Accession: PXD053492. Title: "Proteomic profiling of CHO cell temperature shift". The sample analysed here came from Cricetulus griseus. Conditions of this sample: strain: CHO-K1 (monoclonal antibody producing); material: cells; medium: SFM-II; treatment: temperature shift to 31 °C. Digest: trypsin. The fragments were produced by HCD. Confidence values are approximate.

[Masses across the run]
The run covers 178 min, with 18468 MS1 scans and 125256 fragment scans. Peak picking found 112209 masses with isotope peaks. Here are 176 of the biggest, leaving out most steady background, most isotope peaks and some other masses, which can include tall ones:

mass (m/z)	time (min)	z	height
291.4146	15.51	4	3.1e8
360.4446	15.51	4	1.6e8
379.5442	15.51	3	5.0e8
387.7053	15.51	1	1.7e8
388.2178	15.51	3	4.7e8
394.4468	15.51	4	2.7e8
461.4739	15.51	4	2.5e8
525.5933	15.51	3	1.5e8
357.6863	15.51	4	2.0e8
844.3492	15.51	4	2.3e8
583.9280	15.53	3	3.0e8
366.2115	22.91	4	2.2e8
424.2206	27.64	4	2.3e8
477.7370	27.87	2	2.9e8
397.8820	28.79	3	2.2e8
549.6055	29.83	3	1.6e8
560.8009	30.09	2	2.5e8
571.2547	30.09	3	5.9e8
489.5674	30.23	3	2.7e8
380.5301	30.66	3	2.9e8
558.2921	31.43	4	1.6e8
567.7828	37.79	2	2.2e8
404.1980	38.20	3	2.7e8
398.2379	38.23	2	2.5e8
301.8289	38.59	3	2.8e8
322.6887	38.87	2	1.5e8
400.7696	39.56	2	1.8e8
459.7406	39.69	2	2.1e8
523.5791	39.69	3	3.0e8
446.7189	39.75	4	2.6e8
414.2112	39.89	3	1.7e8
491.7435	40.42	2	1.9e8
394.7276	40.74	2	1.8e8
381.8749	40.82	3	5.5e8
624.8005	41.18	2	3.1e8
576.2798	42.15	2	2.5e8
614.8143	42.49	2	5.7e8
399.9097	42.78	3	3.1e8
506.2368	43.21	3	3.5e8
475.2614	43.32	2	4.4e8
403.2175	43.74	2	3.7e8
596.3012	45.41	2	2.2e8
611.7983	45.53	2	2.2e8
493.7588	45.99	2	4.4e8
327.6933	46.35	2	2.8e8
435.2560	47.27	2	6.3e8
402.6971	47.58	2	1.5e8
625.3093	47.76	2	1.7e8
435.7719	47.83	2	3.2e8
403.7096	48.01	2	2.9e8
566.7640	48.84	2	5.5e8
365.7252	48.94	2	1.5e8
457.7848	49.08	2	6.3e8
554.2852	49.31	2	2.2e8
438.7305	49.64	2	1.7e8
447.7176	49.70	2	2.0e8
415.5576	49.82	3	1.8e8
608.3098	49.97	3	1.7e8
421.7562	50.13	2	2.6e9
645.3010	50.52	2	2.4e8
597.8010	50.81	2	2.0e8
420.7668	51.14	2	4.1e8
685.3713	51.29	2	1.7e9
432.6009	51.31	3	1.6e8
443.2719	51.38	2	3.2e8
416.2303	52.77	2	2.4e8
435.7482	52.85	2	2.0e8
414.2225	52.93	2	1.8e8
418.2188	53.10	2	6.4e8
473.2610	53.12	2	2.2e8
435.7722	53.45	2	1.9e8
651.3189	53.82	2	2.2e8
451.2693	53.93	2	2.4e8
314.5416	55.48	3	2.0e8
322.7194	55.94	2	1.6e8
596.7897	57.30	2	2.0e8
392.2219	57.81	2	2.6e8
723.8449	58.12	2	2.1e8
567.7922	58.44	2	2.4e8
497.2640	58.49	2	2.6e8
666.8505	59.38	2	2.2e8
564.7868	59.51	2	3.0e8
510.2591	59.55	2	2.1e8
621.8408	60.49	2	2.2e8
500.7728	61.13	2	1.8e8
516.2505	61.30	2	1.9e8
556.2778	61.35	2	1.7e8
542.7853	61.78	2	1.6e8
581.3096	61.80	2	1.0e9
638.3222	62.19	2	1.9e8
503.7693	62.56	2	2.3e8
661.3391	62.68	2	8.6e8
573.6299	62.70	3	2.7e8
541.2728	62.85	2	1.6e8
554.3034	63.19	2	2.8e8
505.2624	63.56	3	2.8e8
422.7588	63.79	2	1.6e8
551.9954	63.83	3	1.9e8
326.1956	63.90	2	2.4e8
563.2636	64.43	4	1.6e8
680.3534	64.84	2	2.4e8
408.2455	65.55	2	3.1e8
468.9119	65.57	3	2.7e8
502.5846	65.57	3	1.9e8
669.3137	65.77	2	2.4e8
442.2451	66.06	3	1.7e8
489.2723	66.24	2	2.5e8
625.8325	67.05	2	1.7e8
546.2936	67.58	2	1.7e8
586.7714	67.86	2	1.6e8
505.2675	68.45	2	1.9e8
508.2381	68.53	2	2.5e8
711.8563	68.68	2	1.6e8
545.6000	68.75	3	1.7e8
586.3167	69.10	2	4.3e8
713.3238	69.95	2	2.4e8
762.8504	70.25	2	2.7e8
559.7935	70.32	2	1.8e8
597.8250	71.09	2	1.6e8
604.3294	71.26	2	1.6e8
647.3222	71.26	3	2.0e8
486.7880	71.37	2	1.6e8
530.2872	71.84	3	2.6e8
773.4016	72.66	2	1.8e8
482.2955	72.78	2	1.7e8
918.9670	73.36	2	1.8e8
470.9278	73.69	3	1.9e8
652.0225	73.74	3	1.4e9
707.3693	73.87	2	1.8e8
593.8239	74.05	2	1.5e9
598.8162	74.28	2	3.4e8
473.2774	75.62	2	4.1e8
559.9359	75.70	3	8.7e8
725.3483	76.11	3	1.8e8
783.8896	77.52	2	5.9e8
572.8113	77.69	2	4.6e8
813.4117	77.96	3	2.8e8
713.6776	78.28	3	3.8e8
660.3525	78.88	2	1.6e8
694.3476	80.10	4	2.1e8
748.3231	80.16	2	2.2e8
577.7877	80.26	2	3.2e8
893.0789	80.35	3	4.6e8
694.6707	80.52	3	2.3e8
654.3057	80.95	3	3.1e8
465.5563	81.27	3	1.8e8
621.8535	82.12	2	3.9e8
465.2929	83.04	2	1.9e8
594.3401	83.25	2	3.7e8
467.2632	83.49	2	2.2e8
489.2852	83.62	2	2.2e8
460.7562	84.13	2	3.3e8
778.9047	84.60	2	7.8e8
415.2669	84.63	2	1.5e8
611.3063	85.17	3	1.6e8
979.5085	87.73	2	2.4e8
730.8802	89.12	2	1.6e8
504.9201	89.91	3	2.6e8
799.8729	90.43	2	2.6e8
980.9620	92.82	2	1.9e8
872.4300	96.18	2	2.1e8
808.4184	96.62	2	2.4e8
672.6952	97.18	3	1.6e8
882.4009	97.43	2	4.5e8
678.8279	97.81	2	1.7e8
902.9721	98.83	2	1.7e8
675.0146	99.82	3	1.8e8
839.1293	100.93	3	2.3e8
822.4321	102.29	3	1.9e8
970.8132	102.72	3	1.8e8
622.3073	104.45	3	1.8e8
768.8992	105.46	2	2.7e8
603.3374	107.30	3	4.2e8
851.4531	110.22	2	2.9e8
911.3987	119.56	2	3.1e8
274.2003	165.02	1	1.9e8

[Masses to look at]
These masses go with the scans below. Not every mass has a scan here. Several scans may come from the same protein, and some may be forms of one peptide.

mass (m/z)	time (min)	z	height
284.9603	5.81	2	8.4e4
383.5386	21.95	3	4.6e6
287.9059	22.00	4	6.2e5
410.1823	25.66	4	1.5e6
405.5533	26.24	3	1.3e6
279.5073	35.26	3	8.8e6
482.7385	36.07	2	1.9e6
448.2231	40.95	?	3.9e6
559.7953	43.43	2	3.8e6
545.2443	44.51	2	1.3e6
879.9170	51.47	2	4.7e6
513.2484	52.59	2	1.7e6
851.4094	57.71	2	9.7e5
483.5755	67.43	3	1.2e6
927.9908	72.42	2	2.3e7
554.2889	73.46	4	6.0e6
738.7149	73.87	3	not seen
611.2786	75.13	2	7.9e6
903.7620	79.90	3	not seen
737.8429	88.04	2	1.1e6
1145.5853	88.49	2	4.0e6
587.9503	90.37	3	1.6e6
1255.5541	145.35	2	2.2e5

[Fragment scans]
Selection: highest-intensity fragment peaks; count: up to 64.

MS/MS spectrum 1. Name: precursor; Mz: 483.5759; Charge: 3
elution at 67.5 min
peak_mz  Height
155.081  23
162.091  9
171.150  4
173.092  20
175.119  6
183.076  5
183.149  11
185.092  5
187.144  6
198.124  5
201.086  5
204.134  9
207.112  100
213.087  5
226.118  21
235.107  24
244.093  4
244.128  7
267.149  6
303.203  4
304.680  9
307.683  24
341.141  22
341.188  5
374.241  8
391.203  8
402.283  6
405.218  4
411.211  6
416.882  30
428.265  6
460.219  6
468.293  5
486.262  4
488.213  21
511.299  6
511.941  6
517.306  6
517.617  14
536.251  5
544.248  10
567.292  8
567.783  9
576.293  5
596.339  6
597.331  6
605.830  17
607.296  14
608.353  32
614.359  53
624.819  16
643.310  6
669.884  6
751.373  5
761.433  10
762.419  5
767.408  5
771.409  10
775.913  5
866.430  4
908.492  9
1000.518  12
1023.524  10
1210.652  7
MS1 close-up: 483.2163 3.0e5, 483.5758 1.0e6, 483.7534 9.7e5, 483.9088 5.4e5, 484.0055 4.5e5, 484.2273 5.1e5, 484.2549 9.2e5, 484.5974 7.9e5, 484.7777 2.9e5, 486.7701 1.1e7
Candidate: EAPQDFFPDRVK [high, 99%]
Source protein: Filamin, alpha (Flna, A0A8C2LZW1)
Marked peaks: a2 (173.092), b2-H2O (183.076), b2 (201.086), y5 2+ (307.683), int. PQD (341.141), y3 (402.283), y10 3+ (416.882), int. PQDF (488.213), y4 (517.306), y9-H2O 2+ (567.292), y9-NH3 2+ (567.783), y9 2+ (576.293), y5-NH3 (597.331), y5 (614.359), y10 2+ (624.819), y6 (761.433), y7 (908.492), y8 (1023.524)

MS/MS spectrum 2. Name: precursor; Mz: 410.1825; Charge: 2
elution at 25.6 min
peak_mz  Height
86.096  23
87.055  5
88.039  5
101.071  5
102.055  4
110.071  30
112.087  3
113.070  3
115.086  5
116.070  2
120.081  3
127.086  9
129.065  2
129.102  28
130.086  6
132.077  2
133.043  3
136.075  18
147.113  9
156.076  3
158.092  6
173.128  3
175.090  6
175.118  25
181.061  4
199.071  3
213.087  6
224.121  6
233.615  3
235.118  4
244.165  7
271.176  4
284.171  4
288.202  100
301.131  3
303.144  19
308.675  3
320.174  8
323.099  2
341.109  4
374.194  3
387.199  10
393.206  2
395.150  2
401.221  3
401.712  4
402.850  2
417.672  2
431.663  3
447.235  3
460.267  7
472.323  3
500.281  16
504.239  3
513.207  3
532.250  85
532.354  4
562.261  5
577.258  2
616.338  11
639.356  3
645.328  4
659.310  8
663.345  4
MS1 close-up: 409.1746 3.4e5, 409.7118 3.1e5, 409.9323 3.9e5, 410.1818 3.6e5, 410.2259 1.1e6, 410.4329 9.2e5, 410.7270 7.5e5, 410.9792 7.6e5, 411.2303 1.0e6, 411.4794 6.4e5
Candidate: unknown

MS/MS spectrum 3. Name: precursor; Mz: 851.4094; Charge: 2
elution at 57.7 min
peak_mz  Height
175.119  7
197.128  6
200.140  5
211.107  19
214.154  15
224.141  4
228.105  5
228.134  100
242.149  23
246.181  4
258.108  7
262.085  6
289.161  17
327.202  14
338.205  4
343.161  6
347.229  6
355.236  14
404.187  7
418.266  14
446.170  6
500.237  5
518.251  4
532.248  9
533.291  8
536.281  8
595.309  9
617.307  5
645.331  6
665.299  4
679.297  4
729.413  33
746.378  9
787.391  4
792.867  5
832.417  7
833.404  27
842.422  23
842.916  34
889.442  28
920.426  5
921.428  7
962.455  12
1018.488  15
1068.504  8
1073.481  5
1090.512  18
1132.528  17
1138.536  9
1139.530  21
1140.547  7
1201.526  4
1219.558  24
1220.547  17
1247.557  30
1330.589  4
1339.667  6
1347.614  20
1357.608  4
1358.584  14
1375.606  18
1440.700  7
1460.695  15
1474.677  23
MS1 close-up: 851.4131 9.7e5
Candidate: VQVQDNEGCPVDATVK [high, 99%]
Source protein: Filamin, alpha (Flna, A0A8C2LZW1)
Marked peaks: int. PV (197.128), a2 (200.140), b2-NH3 (211.107), b2 (228.134), y2 (246.181), b3 (327.202), int. VQD (343.161), y3 (347.229), y4 (418.266), y5 (533.291), y7 (729.413), y15-H2O 2+ (792.867), y8 (832.417), y9 (889.442), y10 (1018.488), y11 (1132.528), y12 (1247.557), y13-H2O (1357.608), y13-NH3 (1358.584), y13 (1375.606), y14 (1474.677)

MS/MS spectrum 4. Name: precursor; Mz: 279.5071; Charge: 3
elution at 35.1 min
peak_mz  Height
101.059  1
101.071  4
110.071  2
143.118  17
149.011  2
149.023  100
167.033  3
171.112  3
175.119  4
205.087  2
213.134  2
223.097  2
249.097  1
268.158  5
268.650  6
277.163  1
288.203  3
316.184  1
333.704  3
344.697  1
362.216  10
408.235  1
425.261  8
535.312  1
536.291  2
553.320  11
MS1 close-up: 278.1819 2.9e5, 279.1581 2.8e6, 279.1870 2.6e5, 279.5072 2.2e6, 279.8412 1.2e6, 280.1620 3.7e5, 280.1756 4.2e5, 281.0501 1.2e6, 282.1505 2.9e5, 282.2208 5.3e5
Candidate: LGLQHLR [high, 99%]
Source protein: ADP-ribosylation factor (Arf5, A0A8C2NC96)
Marked peaks: imm Q (101.071), imm H (110.071), a2 (143.118), b2 (171.112), y1 (175.119), y3 2+ (213.134), y4-NH3 2+ (268.650), y4 2+ (277.163), y2 (288.203), y5 2+ (333.704), y6 2+ (362.216), y3-NH3 (408.235), y3 (425.261), y4-H2O (535.312), y4-NH3 (536.291), y4 (553.320)

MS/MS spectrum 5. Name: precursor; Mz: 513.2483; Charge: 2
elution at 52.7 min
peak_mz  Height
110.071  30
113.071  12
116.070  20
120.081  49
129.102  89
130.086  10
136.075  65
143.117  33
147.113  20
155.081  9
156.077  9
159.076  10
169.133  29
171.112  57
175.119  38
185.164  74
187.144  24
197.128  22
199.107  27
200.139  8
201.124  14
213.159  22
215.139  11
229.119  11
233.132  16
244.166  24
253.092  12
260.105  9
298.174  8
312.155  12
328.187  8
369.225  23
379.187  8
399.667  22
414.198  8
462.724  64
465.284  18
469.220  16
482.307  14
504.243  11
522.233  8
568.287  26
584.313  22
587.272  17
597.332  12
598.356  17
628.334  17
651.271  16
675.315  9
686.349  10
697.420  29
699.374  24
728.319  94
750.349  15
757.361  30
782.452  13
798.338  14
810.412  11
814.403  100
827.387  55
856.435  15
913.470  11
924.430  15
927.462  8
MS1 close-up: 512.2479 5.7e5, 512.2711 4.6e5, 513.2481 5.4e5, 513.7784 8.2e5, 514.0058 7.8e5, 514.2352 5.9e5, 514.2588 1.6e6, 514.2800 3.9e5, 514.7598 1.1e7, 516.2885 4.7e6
Candidate: TPVC[+57.0215]VYMR [high, 99%]
Source protein: Tether containing UBX domain for GLUT4-like isoform 1 (H671_7g18355, A0A061I0J4)
Marked peaks: imm Y (136.075), a2 (171.112), y1 (175.119), b2 (199.107), b3 (298.174), y6 2+ (414.198), y7 2+ (462.724), y3 (469.220), precursor-H2O 2+ (504.243), int. VC[+57.0215]VY (522.233), y4 (568.287), y5 (728.319), y6 (827.387), y7 (924.430)

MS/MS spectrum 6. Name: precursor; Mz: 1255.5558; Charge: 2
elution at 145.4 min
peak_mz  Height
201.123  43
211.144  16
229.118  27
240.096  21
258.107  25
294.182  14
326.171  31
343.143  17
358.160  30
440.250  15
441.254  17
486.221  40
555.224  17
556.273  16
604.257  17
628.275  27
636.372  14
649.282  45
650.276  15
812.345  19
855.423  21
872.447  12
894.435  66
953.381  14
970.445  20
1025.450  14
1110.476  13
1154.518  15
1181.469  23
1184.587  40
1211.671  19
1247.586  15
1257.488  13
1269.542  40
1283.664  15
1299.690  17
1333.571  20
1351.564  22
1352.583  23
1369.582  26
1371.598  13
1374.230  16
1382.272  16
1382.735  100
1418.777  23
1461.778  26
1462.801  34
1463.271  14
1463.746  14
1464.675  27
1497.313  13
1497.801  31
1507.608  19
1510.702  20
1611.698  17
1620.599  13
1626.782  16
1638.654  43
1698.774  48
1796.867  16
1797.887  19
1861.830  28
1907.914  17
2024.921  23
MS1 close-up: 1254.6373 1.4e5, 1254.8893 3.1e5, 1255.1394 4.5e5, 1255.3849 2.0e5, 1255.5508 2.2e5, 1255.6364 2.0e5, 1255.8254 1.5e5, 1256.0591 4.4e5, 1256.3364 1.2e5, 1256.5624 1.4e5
Candidate: unknown

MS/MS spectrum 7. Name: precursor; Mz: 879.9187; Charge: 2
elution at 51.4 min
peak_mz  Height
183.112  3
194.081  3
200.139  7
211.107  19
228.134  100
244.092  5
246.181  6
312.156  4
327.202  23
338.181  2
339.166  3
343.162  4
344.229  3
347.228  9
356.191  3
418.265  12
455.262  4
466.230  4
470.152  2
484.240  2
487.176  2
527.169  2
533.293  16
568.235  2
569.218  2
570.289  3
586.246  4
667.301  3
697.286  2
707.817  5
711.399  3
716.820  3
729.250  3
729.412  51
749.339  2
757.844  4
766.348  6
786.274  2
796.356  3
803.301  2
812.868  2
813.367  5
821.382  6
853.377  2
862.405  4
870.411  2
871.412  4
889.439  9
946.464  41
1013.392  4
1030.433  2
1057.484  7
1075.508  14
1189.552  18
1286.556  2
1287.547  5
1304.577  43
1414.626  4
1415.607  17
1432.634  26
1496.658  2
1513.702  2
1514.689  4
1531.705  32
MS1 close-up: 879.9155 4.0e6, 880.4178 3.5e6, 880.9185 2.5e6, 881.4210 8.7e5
Against scan 3, the neutral mass is about 57.02 Da heavier. Shared peaks include scan 3's b2, b3, y2, y3, y4, y5 and y7. Shifted by that mass: scan 3's y8 to 889.439, y9 to 946.464, y10 to 1075.508, y11 to 1189.552, y12 to 1304.577.
Candidate: VQVQDNEGC[+57.0215]PVDATVK [high, 99%]
Source protein: Filamin, alpha (Flna, A0A8C2LZW1)
Marked peaks: a2 (200.139), b2-NH3 (211.107), b2 (228.134), int. QD (244.092), y2 (246.181), int. PVD (312.156), b3 (327.202), int. VQD (343.162), y3 (347.228), int. QVQ (356.191), y4 (418.265), b4 (455.262), int. PVDAT (484.240), int. QDNE (487.176), y5 (533.293), b5 (570.289), b6-NH3 (667.301), y13-H2O 2+ (707.817), y7-H2O (711.399), y13 2+ (716.820), y7 (729.412), y14-NH3 2+ (757.844), y14 2+ (766.348), b7 (813.367), y15-H2O 2+ (821.382), precursor-NH3 2+ (871.412), y8 (889.439), y9 (946.464), b9-NH3 (1013.392), b9 (1030.433), y10 (1075.508), y11 (1189.552), y12-H2O (1286.556), y12-NH3 (1287.547), y12 (1304.577), y13-H2O (1414.626), y13-NH3 (1415.607), y13 (1432.634), y14-H2O (1513.702), y14-NH3 (1514.689), y14 (1531.705)

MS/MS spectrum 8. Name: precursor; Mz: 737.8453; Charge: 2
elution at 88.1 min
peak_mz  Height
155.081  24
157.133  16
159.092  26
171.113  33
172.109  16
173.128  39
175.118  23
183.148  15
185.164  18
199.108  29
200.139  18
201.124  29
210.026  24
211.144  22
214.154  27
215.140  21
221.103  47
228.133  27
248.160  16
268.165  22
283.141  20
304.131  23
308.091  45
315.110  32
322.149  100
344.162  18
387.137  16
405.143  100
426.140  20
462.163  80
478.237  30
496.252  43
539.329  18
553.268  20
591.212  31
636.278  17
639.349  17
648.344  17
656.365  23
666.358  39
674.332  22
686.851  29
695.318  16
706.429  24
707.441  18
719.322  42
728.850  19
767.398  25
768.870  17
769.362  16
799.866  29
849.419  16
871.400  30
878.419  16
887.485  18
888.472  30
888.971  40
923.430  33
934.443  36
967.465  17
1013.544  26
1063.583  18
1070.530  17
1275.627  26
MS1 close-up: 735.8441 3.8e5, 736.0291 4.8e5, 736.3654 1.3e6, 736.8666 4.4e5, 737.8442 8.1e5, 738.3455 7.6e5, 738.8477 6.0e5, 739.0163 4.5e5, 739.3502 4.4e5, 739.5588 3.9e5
Candidate: GAGTGGLGLTVEGPC[+57.0215]E [medium, 80%]; or something else [very low, 20%]
Source protein: Filamin, alpha (Flna, A0A8C2LZW1), if the peptide is right
Marked peaks: int. GGL (228.133), y2 (308.091), int. GPC[+57.0215] (315.110), b5 (344.162), y3-H2O (387.137), y3 (405.143), y4 (462.163), b7-H2O (496.252), b8-H2O (553.268), y5 (591.212), b9-H2O (666.358), precursor-H2O 2+ (728.850), b10-H2O (767.398), b12 (1013.544), b13 (1070.530)

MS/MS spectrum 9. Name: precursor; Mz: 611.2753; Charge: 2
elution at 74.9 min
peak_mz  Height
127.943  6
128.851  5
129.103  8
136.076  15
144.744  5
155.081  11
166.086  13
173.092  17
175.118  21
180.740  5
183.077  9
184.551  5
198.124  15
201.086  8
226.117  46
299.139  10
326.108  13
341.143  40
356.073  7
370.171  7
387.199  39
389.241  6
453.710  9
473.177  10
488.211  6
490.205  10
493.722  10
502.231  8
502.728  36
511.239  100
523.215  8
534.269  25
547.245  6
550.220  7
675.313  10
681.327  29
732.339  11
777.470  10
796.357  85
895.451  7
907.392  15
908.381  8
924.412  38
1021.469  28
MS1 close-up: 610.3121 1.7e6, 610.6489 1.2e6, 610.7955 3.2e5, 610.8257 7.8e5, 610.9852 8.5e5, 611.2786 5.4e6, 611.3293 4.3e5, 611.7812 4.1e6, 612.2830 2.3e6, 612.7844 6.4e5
Compared with scan 1, this peptide measures about 227.17 Da lighter. Recurring here: that scan's b2. Shifted by that mass: that scan's y3 to 175.118 (y1 here), y5 to 387.199 (y3 here), y6 to 534.269 (y4 here), y7 to 681.327 (y5 here), y8 to 796.357 (y6 here).
Candidate: EAPQDFFPDR [high, 99%]
Source protein: Filamin, alpha (Flna, A0A8C2LZW1)
Marked peaks: a2 (173.092), y1 (175.118), b2-H2O (183.077), int. PQ-CO (198.124), b2 (201.086), int. PQ (226.117), int. PQD (341.143), y3-NH3 (370.171), y3 (387.199), y7-H2O 2+ (453.710), int. PQDF (488.211), y8-H2O 2+ (502.231), y8-NH3 2+ (502.728), y8 2+ (511.239), b5-H2O (523.215), y4 (534.269), y5 (681.327), y6 (796.357), y7-NH3 (907.392), y7 (924.412), y8 (1021.469)

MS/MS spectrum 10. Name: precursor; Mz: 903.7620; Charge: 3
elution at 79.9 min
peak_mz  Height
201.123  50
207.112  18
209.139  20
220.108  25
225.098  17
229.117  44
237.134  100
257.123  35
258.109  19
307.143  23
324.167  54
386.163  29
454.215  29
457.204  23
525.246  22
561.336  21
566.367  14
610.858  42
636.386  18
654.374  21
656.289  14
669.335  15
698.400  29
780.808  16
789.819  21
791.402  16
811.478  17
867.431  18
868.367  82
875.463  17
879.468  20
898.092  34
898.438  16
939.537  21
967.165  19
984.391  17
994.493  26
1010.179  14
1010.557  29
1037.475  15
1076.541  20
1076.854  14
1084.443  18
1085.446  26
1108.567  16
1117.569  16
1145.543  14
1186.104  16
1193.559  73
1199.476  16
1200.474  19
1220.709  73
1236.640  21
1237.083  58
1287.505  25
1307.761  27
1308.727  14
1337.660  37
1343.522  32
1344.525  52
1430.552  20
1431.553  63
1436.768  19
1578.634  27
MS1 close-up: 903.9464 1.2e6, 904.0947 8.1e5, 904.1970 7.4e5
Candidate: VHSPSGALEECYVTEIDQDKYAVR [fairly high, 90%]
Source protein: Filamin, alpha (Flna, A0A8C2LZW1)
Marked peaks: a2 (209.139), b2 (237.134), b3 (324.167), y5 (636.386), y11 2+ (669.335), y13-H2O 2+ (791.402), y7 (879.468), precursor-NH3 3+ (898.092), y8 (994.493), b19 2+ (1037.475), y21 2+ (1193.559), y10 (1236.640), y22 2+ (1237.083), y11 (1337.660)

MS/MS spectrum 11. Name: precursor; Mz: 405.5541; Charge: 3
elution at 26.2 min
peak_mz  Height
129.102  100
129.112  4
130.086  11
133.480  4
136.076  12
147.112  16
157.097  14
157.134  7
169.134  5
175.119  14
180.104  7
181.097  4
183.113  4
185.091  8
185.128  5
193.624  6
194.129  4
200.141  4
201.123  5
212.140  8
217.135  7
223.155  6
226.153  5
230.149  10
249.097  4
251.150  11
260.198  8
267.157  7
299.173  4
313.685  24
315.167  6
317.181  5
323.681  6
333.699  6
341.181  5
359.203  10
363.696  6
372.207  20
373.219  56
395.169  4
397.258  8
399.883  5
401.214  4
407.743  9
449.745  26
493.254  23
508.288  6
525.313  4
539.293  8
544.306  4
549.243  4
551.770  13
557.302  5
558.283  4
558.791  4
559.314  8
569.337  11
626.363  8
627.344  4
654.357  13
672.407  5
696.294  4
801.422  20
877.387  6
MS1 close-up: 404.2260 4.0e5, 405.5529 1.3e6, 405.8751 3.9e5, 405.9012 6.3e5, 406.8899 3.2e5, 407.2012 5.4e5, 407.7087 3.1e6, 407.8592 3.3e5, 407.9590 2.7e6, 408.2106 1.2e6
Candidate: TKSPFEQHIK [high, 99%]
Source protein: FAM3 metabolism regulating signaling molecule C (Fam3c, G3IDN7)
Marked peaks: y1-H2O (129.102), y1-NH3 (130.086), y1 (147.112), b2-H2O (212.140), b2 (230.149), y2 (260.198), b3-H2O (299.173), b3 (317.181), int. EQH (395.169), y3 (397.258), precursor-NH3 3+ (399.883), y6 2+ (401.214), y7 2+ (449.745), y8 2+ (493.254), y4-NH3 (508.288), y4 (525.313), y9 2+ (557.302), y5 (654.357), y6 (801.422)

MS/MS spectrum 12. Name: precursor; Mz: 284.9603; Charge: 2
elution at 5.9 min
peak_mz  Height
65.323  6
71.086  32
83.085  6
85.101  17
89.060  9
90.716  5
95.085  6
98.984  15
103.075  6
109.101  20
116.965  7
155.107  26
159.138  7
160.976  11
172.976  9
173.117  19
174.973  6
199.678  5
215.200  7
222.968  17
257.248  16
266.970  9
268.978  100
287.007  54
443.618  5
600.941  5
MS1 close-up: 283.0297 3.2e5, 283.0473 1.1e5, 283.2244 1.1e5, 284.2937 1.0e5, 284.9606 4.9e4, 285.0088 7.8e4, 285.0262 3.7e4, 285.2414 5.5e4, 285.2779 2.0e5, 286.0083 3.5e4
Candidate: unknown

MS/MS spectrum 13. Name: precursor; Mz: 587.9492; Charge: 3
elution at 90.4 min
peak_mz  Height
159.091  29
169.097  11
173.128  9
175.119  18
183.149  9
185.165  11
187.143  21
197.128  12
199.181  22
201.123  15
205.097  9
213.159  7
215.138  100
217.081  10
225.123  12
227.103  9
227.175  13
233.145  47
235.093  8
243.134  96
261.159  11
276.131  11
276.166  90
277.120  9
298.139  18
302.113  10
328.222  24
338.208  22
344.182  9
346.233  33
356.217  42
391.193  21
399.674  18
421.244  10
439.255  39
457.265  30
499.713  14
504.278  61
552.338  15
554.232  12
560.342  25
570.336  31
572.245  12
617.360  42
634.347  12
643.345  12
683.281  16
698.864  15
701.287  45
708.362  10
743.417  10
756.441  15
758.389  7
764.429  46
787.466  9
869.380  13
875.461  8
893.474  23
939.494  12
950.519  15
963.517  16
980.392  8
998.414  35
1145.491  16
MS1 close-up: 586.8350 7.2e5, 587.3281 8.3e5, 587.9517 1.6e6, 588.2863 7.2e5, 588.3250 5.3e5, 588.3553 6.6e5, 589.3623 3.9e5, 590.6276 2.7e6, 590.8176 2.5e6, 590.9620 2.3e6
Candidate: EGHTFEPAEFIIDTR [high, 99%]
Source protein: Filamin, alpha (Flna, A0A8C2LZW1)
Marked peaks: y1 (175.119), y2 (276.166), int. EPA (298.139), y3 (391.193), b7 2+ (399.674), b9 2+ (499.713), y4 (504.278), b5-H2O (554.232), b5 (572.245), y5 (617.360), b6-H2O (683.281), b6 (701.287), y6 (764.429), b8 (869.380), y7-H2O (875.461), y7 (893.474), b9 (998.414), b10 (1145.491)

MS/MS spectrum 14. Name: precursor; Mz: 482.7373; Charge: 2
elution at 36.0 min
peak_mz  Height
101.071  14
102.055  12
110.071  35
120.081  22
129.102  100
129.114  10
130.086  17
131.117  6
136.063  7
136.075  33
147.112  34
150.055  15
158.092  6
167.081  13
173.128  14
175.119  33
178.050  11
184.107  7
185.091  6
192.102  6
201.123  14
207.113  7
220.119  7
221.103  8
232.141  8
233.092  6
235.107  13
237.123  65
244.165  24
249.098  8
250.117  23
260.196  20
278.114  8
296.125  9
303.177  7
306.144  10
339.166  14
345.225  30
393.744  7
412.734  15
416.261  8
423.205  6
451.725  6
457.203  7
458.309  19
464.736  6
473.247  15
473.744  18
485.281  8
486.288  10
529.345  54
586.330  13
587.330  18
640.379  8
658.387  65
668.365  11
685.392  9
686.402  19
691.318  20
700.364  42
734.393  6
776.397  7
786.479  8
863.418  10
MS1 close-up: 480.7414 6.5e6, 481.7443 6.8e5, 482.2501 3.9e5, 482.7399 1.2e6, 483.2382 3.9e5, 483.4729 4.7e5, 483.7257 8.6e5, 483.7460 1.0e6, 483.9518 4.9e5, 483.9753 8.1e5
Candidate: TYGGDNIPK [high, 99%]
Source protein: Filamin, alpha (Flna, A0A8C2LZW1)
Marked peaks: y1-H2O (129.102), y1-NH3 (130.086), imm Y (136.075), y1 (147.112), a2 (237.123), y2 (244.165), int. YGG (278.114), y8-H2O 2+ (423.205), precursor-H2O 2+ (473.744), y5 (586.330), y7 (700.364), y8 (863.418)

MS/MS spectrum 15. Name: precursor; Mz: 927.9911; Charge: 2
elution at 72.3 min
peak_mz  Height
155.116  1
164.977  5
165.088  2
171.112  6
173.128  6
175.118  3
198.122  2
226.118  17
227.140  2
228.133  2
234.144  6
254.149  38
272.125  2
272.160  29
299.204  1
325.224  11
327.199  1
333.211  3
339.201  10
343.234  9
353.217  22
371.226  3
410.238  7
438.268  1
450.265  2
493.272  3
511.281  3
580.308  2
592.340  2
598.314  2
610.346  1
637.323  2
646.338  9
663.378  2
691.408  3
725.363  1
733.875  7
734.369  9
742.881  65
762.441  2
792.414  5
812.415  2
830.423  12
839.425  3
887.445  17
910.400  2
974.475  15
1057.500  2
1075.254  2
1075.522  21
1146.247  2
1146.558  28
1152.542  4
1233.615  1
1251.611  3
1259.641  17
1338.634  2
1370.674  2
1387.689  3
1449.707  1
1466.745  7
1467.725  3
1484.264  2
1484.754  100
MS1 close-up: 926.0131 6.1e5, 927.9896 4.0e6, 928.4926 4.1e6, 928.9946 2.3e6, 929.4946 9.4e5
Candidate: VATVPQLATSGPSPTDVSK [high, 99%]
Source protein: Filamin, alpha (Flna, A0A8C2LZW1)
Marked peaks: b2 (171.112), int. PQ-CO (198.122), int. PQ (226.118), y2 (234.144), b3-H2O (254.149), b3 (272.160), y3 (333.211), int. PQL (339.201), a4 (343.234), b4-H2O (353.217), b4 (371.226), int. PQLA (410.238), int. VPQL (438.268), b5-H2O (450.265), int. PQLAT (511.281), int. PQLATS (598.314), y6 (646.338), b7-H2O (691.408), y15-H2O 2+ (733.875), y15-NH3 2+ (734.369), y15 2+ (742.881), b8-H2O (762.441), y16 2+ (792.414), y8-H2O (812.415), y8 (830.423), y9 (887.445), y10 (974.475), y11 (1075.522), y12 (1146.558), y13 (1259.641), y14-NH3 (1370.674), y14 (1387.689), y15-H2O (1466.745), y15-NH3 (1467.725), y15 (1484.754)

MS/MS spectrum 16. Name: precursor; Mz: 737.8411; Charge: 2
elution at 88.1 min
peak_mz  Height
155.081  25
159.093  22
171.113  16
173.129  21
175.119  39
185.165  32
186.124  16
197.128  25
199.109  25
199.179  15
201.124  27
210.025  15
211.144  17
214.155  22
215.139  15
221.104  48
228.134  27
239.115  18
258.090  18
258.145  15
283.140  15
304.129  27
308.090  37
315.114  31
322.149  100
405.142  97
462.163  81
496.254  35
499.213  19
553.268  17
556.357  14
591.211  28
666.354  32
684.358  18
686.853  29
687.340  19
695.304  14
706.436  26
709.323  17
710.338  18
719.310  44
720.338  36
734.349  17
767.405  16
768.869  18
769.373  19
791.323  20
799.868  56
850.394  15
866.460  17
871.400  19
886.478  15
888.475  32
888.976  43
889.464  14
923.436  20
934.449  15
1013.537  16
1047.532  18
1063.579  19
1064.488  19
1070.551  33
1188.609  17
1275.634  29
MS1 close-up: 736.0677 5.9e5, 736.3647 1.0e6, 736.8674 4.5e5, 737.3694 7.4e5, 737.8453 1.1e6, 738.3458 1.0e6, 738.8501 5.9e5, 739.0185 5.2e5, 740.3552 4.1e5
Candidate: GAGTGGLGLTVEGPC[+57.0215]E [fairly high, 85%]; or something else [very low, 15%]
Source protein: Filamin, alpha (Flna, A0A8C2LZW1)
Marked peaks: int. GGL (228.134), y2 (308.090), int. GPC[+57.0215] (315.114), y3 (405.142), y4 (462.163), b7-H2O (496.254), b8-H2O (553.268), y5 (591.211), b9-H2O (666.354), b9 (684.358), b10-H2O (767.405), y7 (791.323), b11-H2O (866.460), b12 (1013.537), b13 (1070.551)

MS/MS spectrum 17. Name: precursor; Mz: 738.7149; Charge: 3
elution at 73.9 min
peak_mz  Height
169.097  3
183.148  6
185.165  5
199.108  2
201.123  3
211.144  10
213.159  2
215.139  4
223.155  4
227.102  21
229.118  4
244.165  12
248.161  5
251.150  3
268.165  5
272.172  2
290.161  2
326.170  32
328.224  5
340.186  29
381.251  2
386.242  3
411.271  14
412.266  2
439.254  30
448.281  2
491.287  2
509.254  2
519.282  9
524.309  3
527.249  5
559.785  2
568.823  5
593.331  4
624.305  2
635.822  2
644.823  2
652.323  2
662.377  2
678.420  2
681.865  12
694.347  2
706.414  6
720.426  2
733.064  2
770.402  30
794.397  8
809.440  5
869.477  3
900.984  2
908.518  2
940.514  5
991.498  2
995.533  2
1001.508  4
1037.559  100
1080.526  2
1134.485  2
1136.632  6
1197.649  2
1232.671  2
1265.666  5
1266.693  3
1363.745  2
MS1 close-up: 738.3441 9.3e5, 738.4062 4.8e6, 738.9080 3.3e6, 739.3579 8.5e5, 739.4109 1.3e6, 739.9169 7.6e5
Candidate: LVSNHSLHETTSVFVDSLTK [fairly high, 90%]
Source protein: Filamin, alpha (Flna, A0A8C2LZW1)
Marked peaks: a2 (185.165), b2 (213.159), y2 (248.161), y4 (448.281), b9 2+ (509.254), b10 2+ (559.785), b12-H2O 2+ (644.823), y6 (662.377), b13-H2O 2+ (694.347), y7 (809.440), y8 (908.518), y9 (995.533), y18 2+ (1001.508), y11 (1197.649)
Probably co-isolated: IPEVPAVPATDAAPK (2+), giving b2 (211.144), y2 (244.165), b3 (340.186), y4 (386.242), b4 (439.254), b7 (706.414), y8 (770.402), y9 (869.477), y10 (940.514), y11 (1037.559), y12 (1136.632)

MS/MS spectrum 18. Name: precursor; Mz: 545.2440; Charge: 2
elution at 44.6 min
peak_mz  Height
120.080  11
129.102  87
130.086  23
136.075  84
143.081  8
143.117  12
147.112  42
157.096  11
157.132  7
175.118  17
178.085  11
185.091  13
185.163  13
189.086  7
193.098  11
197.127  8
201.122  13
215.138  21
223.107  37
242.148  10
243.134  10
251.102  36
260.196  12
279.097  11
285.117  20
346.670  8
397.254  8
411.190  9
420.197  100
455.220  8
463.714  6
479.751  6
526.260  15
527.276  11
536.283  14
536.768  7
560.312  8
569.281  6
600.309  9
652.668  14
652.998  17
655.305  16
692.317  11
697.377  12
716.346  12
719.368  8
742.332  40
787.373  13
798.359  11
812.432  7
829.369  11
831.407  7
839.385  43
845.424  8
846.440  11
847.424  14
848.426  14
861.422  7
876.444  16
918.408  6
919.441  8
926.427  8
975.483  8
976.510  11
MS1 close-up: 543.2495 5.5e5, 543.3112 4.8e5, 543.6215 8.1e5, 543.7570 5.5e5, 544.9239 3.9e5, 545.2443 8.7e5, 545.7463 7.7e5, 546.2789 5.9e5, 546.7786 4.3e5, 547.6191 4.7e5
Candidate: YSPSEAGLHE [high, 99%]
Source protein: Filamin, alpha (Flna, A0A8C2LZW1)
Marked peaks: imm Y (136.075), int. SP-CO (157.096), int. SP (185.091), a2 (223.107), int. AGL (242.148), b2 (251.102), y2 (285.117), y8-H2O 2+ (411.190), y8 2+ (420.197), y4 (455.220), y9 2+ (463.714), y5 (526.260), y6 (655.305), y7 (742.332), y8 (839.385), y9 (926.427)

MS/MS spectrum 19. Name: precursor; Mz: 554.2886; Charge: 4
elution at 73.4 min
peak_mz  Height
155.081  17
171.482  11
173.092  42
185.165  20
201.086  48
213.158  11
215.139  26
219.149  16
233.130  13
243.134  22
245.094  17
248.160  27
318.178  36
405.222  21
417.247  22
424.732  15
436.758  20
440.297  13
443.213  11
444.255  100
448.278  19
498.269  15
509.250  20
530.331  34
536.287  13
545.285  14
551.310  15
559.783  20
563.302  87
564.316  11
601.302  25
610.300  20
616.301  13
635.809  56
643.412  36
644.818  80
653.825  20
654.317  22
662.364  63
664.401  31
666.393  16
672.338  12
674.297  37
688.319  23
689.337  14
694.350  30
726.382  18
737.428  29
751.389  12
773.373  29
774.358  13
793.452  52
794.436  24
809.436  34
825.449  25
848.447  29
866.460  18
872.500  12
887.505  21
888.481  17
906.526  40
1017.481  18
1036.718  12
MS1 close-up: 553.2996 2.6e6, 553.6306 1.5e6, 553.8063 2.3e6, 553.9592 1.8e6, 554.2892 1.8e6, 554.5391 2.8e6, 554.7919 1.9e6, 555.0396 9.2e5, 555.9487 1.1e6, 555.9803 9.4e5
Same neutral mass as scan 17, at another charge and at about the same time. Recurring here: scan 17's b2, b9 2+, b10 2+, y2, y4, y6 and y7.
Candidate: LVSNHSLHETTSVFVDSLTK [high, 99%]
Source protein: Filamin, alpha (Flna, A0A8C2LZW1)
Marked peaks: a2 (185.165), b2 (213.158), y2 (248.160), y7 2+ (405.222), y4 (448.278), y9 2+ (498.269), b9 2+ (509.250), y5-H2O (545.285), b10 2+ (559.783), y5 (563.302), b11-H2O 2+ (601.302), b11 2+ (610.300), b12-H2O 2+ (644.818), b12 2+ (653.825), y6 (662.364), b13-H2O 2+ (694.350), y7 (809.436), b8 (888.481)
Probably co-isolated: VKDTDDVPM[+15.9949]ILVGNK (3+), giving y3 (318.178), y4 (417.247), y5 (530.331), y6 (643.412), b6 (674.297), y8 (887.505)

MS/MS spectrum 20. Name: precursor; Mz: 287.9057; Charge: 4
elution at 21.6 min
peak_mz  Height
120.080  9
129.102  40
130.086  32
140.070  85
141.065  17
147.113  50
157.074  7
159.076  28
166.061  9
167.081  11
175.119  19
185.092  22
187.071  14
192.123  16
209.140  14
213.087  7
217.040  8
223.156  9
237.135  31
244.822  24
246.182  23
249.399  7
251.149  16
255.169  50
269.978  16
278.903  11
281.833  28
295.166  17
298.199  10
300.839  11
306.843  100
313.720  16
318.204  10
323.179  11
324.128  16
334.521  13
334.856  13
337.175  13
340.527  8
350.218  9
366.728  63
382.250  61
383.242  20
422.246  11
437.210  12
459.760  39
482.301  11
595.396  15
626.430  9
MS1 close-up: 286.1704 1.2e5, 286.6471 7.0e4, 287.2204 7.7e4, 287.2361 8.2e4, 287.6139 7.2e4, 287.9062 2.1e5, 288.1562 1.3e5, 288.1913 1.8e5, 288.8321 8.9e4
Candidate: ETGEHLVHVK [high, 99%]
Source protein: Filamin, alpha (Flna, A0A8C2LZW1)
Marked peaks: y1-H2O (129.102), y1-NH3 (130.086), y1 (147.113), y3 2+ (192.123), b2-H2O (213.087), y6 3+ (244.822), y2 (246.182), y5 2+ (298.199), y8 3+ (306.843), int. GEH (324.128), y9 3+ (340.527), int. HLV (350.218), y6 2+ (366.728), y3 (383.242), y7-H2O 2+ (422.246), y8 2+ (459.760), y4 (482.301), y5 (595.396)

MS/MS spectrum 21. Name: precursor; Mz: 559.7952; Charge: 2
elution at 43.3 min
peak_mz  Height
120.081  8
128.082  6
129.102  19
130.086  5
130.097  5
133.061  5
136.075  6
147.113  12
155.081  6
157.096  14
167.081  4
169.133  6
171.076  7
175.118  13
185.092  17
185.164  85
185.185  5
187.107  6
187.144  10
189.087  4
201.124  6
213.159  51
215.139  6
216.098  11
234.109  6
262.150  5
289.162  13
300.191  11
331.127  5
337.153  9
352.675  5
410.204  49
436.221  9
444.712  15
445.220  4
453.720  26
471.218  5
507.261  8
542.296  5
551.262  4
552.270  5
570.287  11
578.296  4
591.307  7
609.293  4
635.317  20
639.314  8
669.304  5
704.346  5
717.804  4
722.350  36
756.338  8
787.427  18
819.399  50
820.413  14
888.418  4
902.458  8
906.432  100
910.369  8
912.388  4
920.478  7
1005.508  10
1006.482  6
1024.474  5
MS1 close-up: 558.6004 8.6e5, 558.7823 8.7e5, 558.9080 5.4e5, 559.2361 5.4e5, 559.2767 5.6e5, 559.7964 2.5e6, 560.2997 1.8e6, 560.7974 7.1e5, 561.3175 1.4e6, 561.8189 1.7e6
Candidate: IVSPSGAAVSCK [high, 99%]
Source protein: Filamin, alpha (Flna, A0A8C2LZW1)
Marked peaks: y1-H2O (129.102), y1-NH3 (130.086), y1 (147.113), int. SP-CO (157.096), int. SP-H2O (167.081), int. SP (185.092), a2 (185.164), int. VS (187.107), b2 (213.159), int. SGA (216.098), b3 (300.191), y3 (337.153), y8-H2O 2+ (352.675), y9 2+ (410.204), y4 (436.221), y10-H2O 2+ (444.712), y10 2+ (453.720), y5 (507.261), y6 (578.296), y7 (635.317), y8 (722.350), y9 (819.399), y10-H2O (888.418), y10 (906.432), y11 (1005.508)

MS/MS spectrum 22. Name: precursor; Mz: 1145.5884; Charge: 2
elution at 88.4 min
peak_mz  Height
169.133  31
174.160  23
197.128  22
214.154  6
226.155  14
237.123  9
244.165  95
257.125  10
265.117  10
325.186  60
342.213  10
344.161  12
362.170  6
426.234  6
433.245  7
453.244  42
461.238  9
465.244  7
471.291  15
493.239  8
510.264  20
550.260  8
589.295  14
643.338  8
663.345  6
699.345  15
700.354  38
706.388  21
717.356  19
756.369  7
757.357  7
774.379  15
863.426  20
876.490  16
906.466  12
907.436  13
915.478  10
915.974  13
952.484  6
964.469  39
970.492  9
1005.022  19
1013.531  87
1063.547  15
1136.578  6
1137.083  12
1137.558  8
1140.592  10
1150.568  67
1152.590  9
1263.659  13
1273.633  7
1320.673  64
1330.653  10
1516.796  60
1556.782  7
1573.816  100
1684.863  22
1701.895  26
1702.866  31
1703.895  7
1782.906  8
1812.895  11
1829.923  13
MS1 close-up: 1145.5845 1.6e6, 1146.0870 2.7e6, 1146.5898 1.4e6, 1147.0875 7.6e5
Compared with scan 14, the neutral mass is about 1325.70 Da heavier. The peaks in common include that scan's y2, y7 and y8.
Candidate: YTPVQQGPVGISVTYGGDNIPK [high, 99%]
Source protein: Filamin, alpha (Flna, A0A8C2LZW1)
Marked peaks: int. PV-CO (169.133), int. PV (197.128), y2-H2O (226.155), a2 (237.123), y2 (244.165), int. QQ (257.125), b2 (265.117), int. PVQ (325.186), b3-H2O (344.161), b3 (362.170), int. TPVQ (426.234), a4 (433.245), int. PVQQ (453.244), b4 (461.238), y4 (471.291), int. PVQQG (510.264), b5 (589.295), y6 (643.338), b6-H2O (699.345), y7 (700.354), b6 (717.356), b7-H2O (756.369), b7-NH3 (757.357), b7 (774.379), y8 (863.426), y18-H2O 2+ (906.466), y18 2+ (915.478), y18 2+ 13C (915.974), b9-H2O (952.484), y9 (964.469), b9 (970.492), y20-NH3 2+ (1005.022), y20 2+ (1013.531), y10 (1063.547), precursor-H2O 2+ (1136.578), precursor-NH3 2+ (1137.083), b11 (1140.592), y11 (1150.568), y12 (1263.659), y13 (1320.673), y15 (1516.796), y16-NH3 (1556.782), y16 (1573.816), y17-NH3 (1684.863), y17 (1701.895), y18-NH3 (1812.895), y18 (1829.923)

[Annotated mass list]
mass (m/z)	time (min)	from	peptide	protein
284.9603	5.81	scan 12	unknown	-
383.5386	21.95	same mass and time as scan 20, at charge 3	ETGEHLVHVK	Flna
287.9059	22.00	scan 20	ETGEHLVHVK	Flna
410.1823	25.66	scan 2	unknown	-
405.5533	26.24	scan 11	TKSPFEQHIK	Fam3c
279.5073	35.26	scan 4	LGLQHLR	Arf5
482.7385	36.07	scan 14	TYGGDNIPK	Flna
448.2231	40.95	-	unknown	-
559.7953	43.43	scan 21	IVSPSGAAVSCK	Flna
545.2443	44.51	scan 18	YSPSEAGLHE	Flna
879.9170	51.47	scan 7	VQVQDNEGC[+57.0215]PVDATVK	Flna
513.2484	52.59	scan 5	TPVC[+57.0215]VYMR	Tether containing UBX domain for GLUT4-like isoform 1 (A0A061I0J4)
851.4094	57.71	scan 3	VQVQDNEGCPVDATVK	Flna
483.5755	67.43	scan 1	EAPQDFFPDRVK	Flna
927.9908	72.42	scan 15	VATVPQLATSGPSPTDVSK	Flna
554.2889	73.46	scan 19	LVSNHSLHETTSVFVDSLTK	Flna
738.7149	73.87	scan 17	LVSNHSLHETTSVFVDSLTK	Flna
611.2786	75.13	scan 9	EAPQDFFPDR	Flna
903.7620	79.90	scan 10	VHSPSGALEECYVTEIDQDKYAVR	Flna
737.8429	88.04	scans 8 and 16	GAGTGGLGLTVEGPC[+57.0215]E	Flna
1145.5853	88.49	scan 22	YTPVQQGPVGISVTYGGDNIPK	Flna
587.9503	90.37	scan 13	EGHTFEPAEFIIDTR	Flna
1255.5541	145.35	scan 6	unknown	-

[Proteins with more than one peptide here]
- Scans 1, 3, 7, 9, 10, 13, 14, 15, 16, 17, 18, 19, 20, 21 and 22: 13 peptides of Filamin, alpha (Flna, A0A8C2LZW1). These scans cover residues 665-676, 709-724, 937-958, 1008-1019, 1094-1109, 1832-1841, 2015-2024, 2059-2073, 2368-2391 and 2521-2559 of its 2647 residues. Scan 8 may belong here too.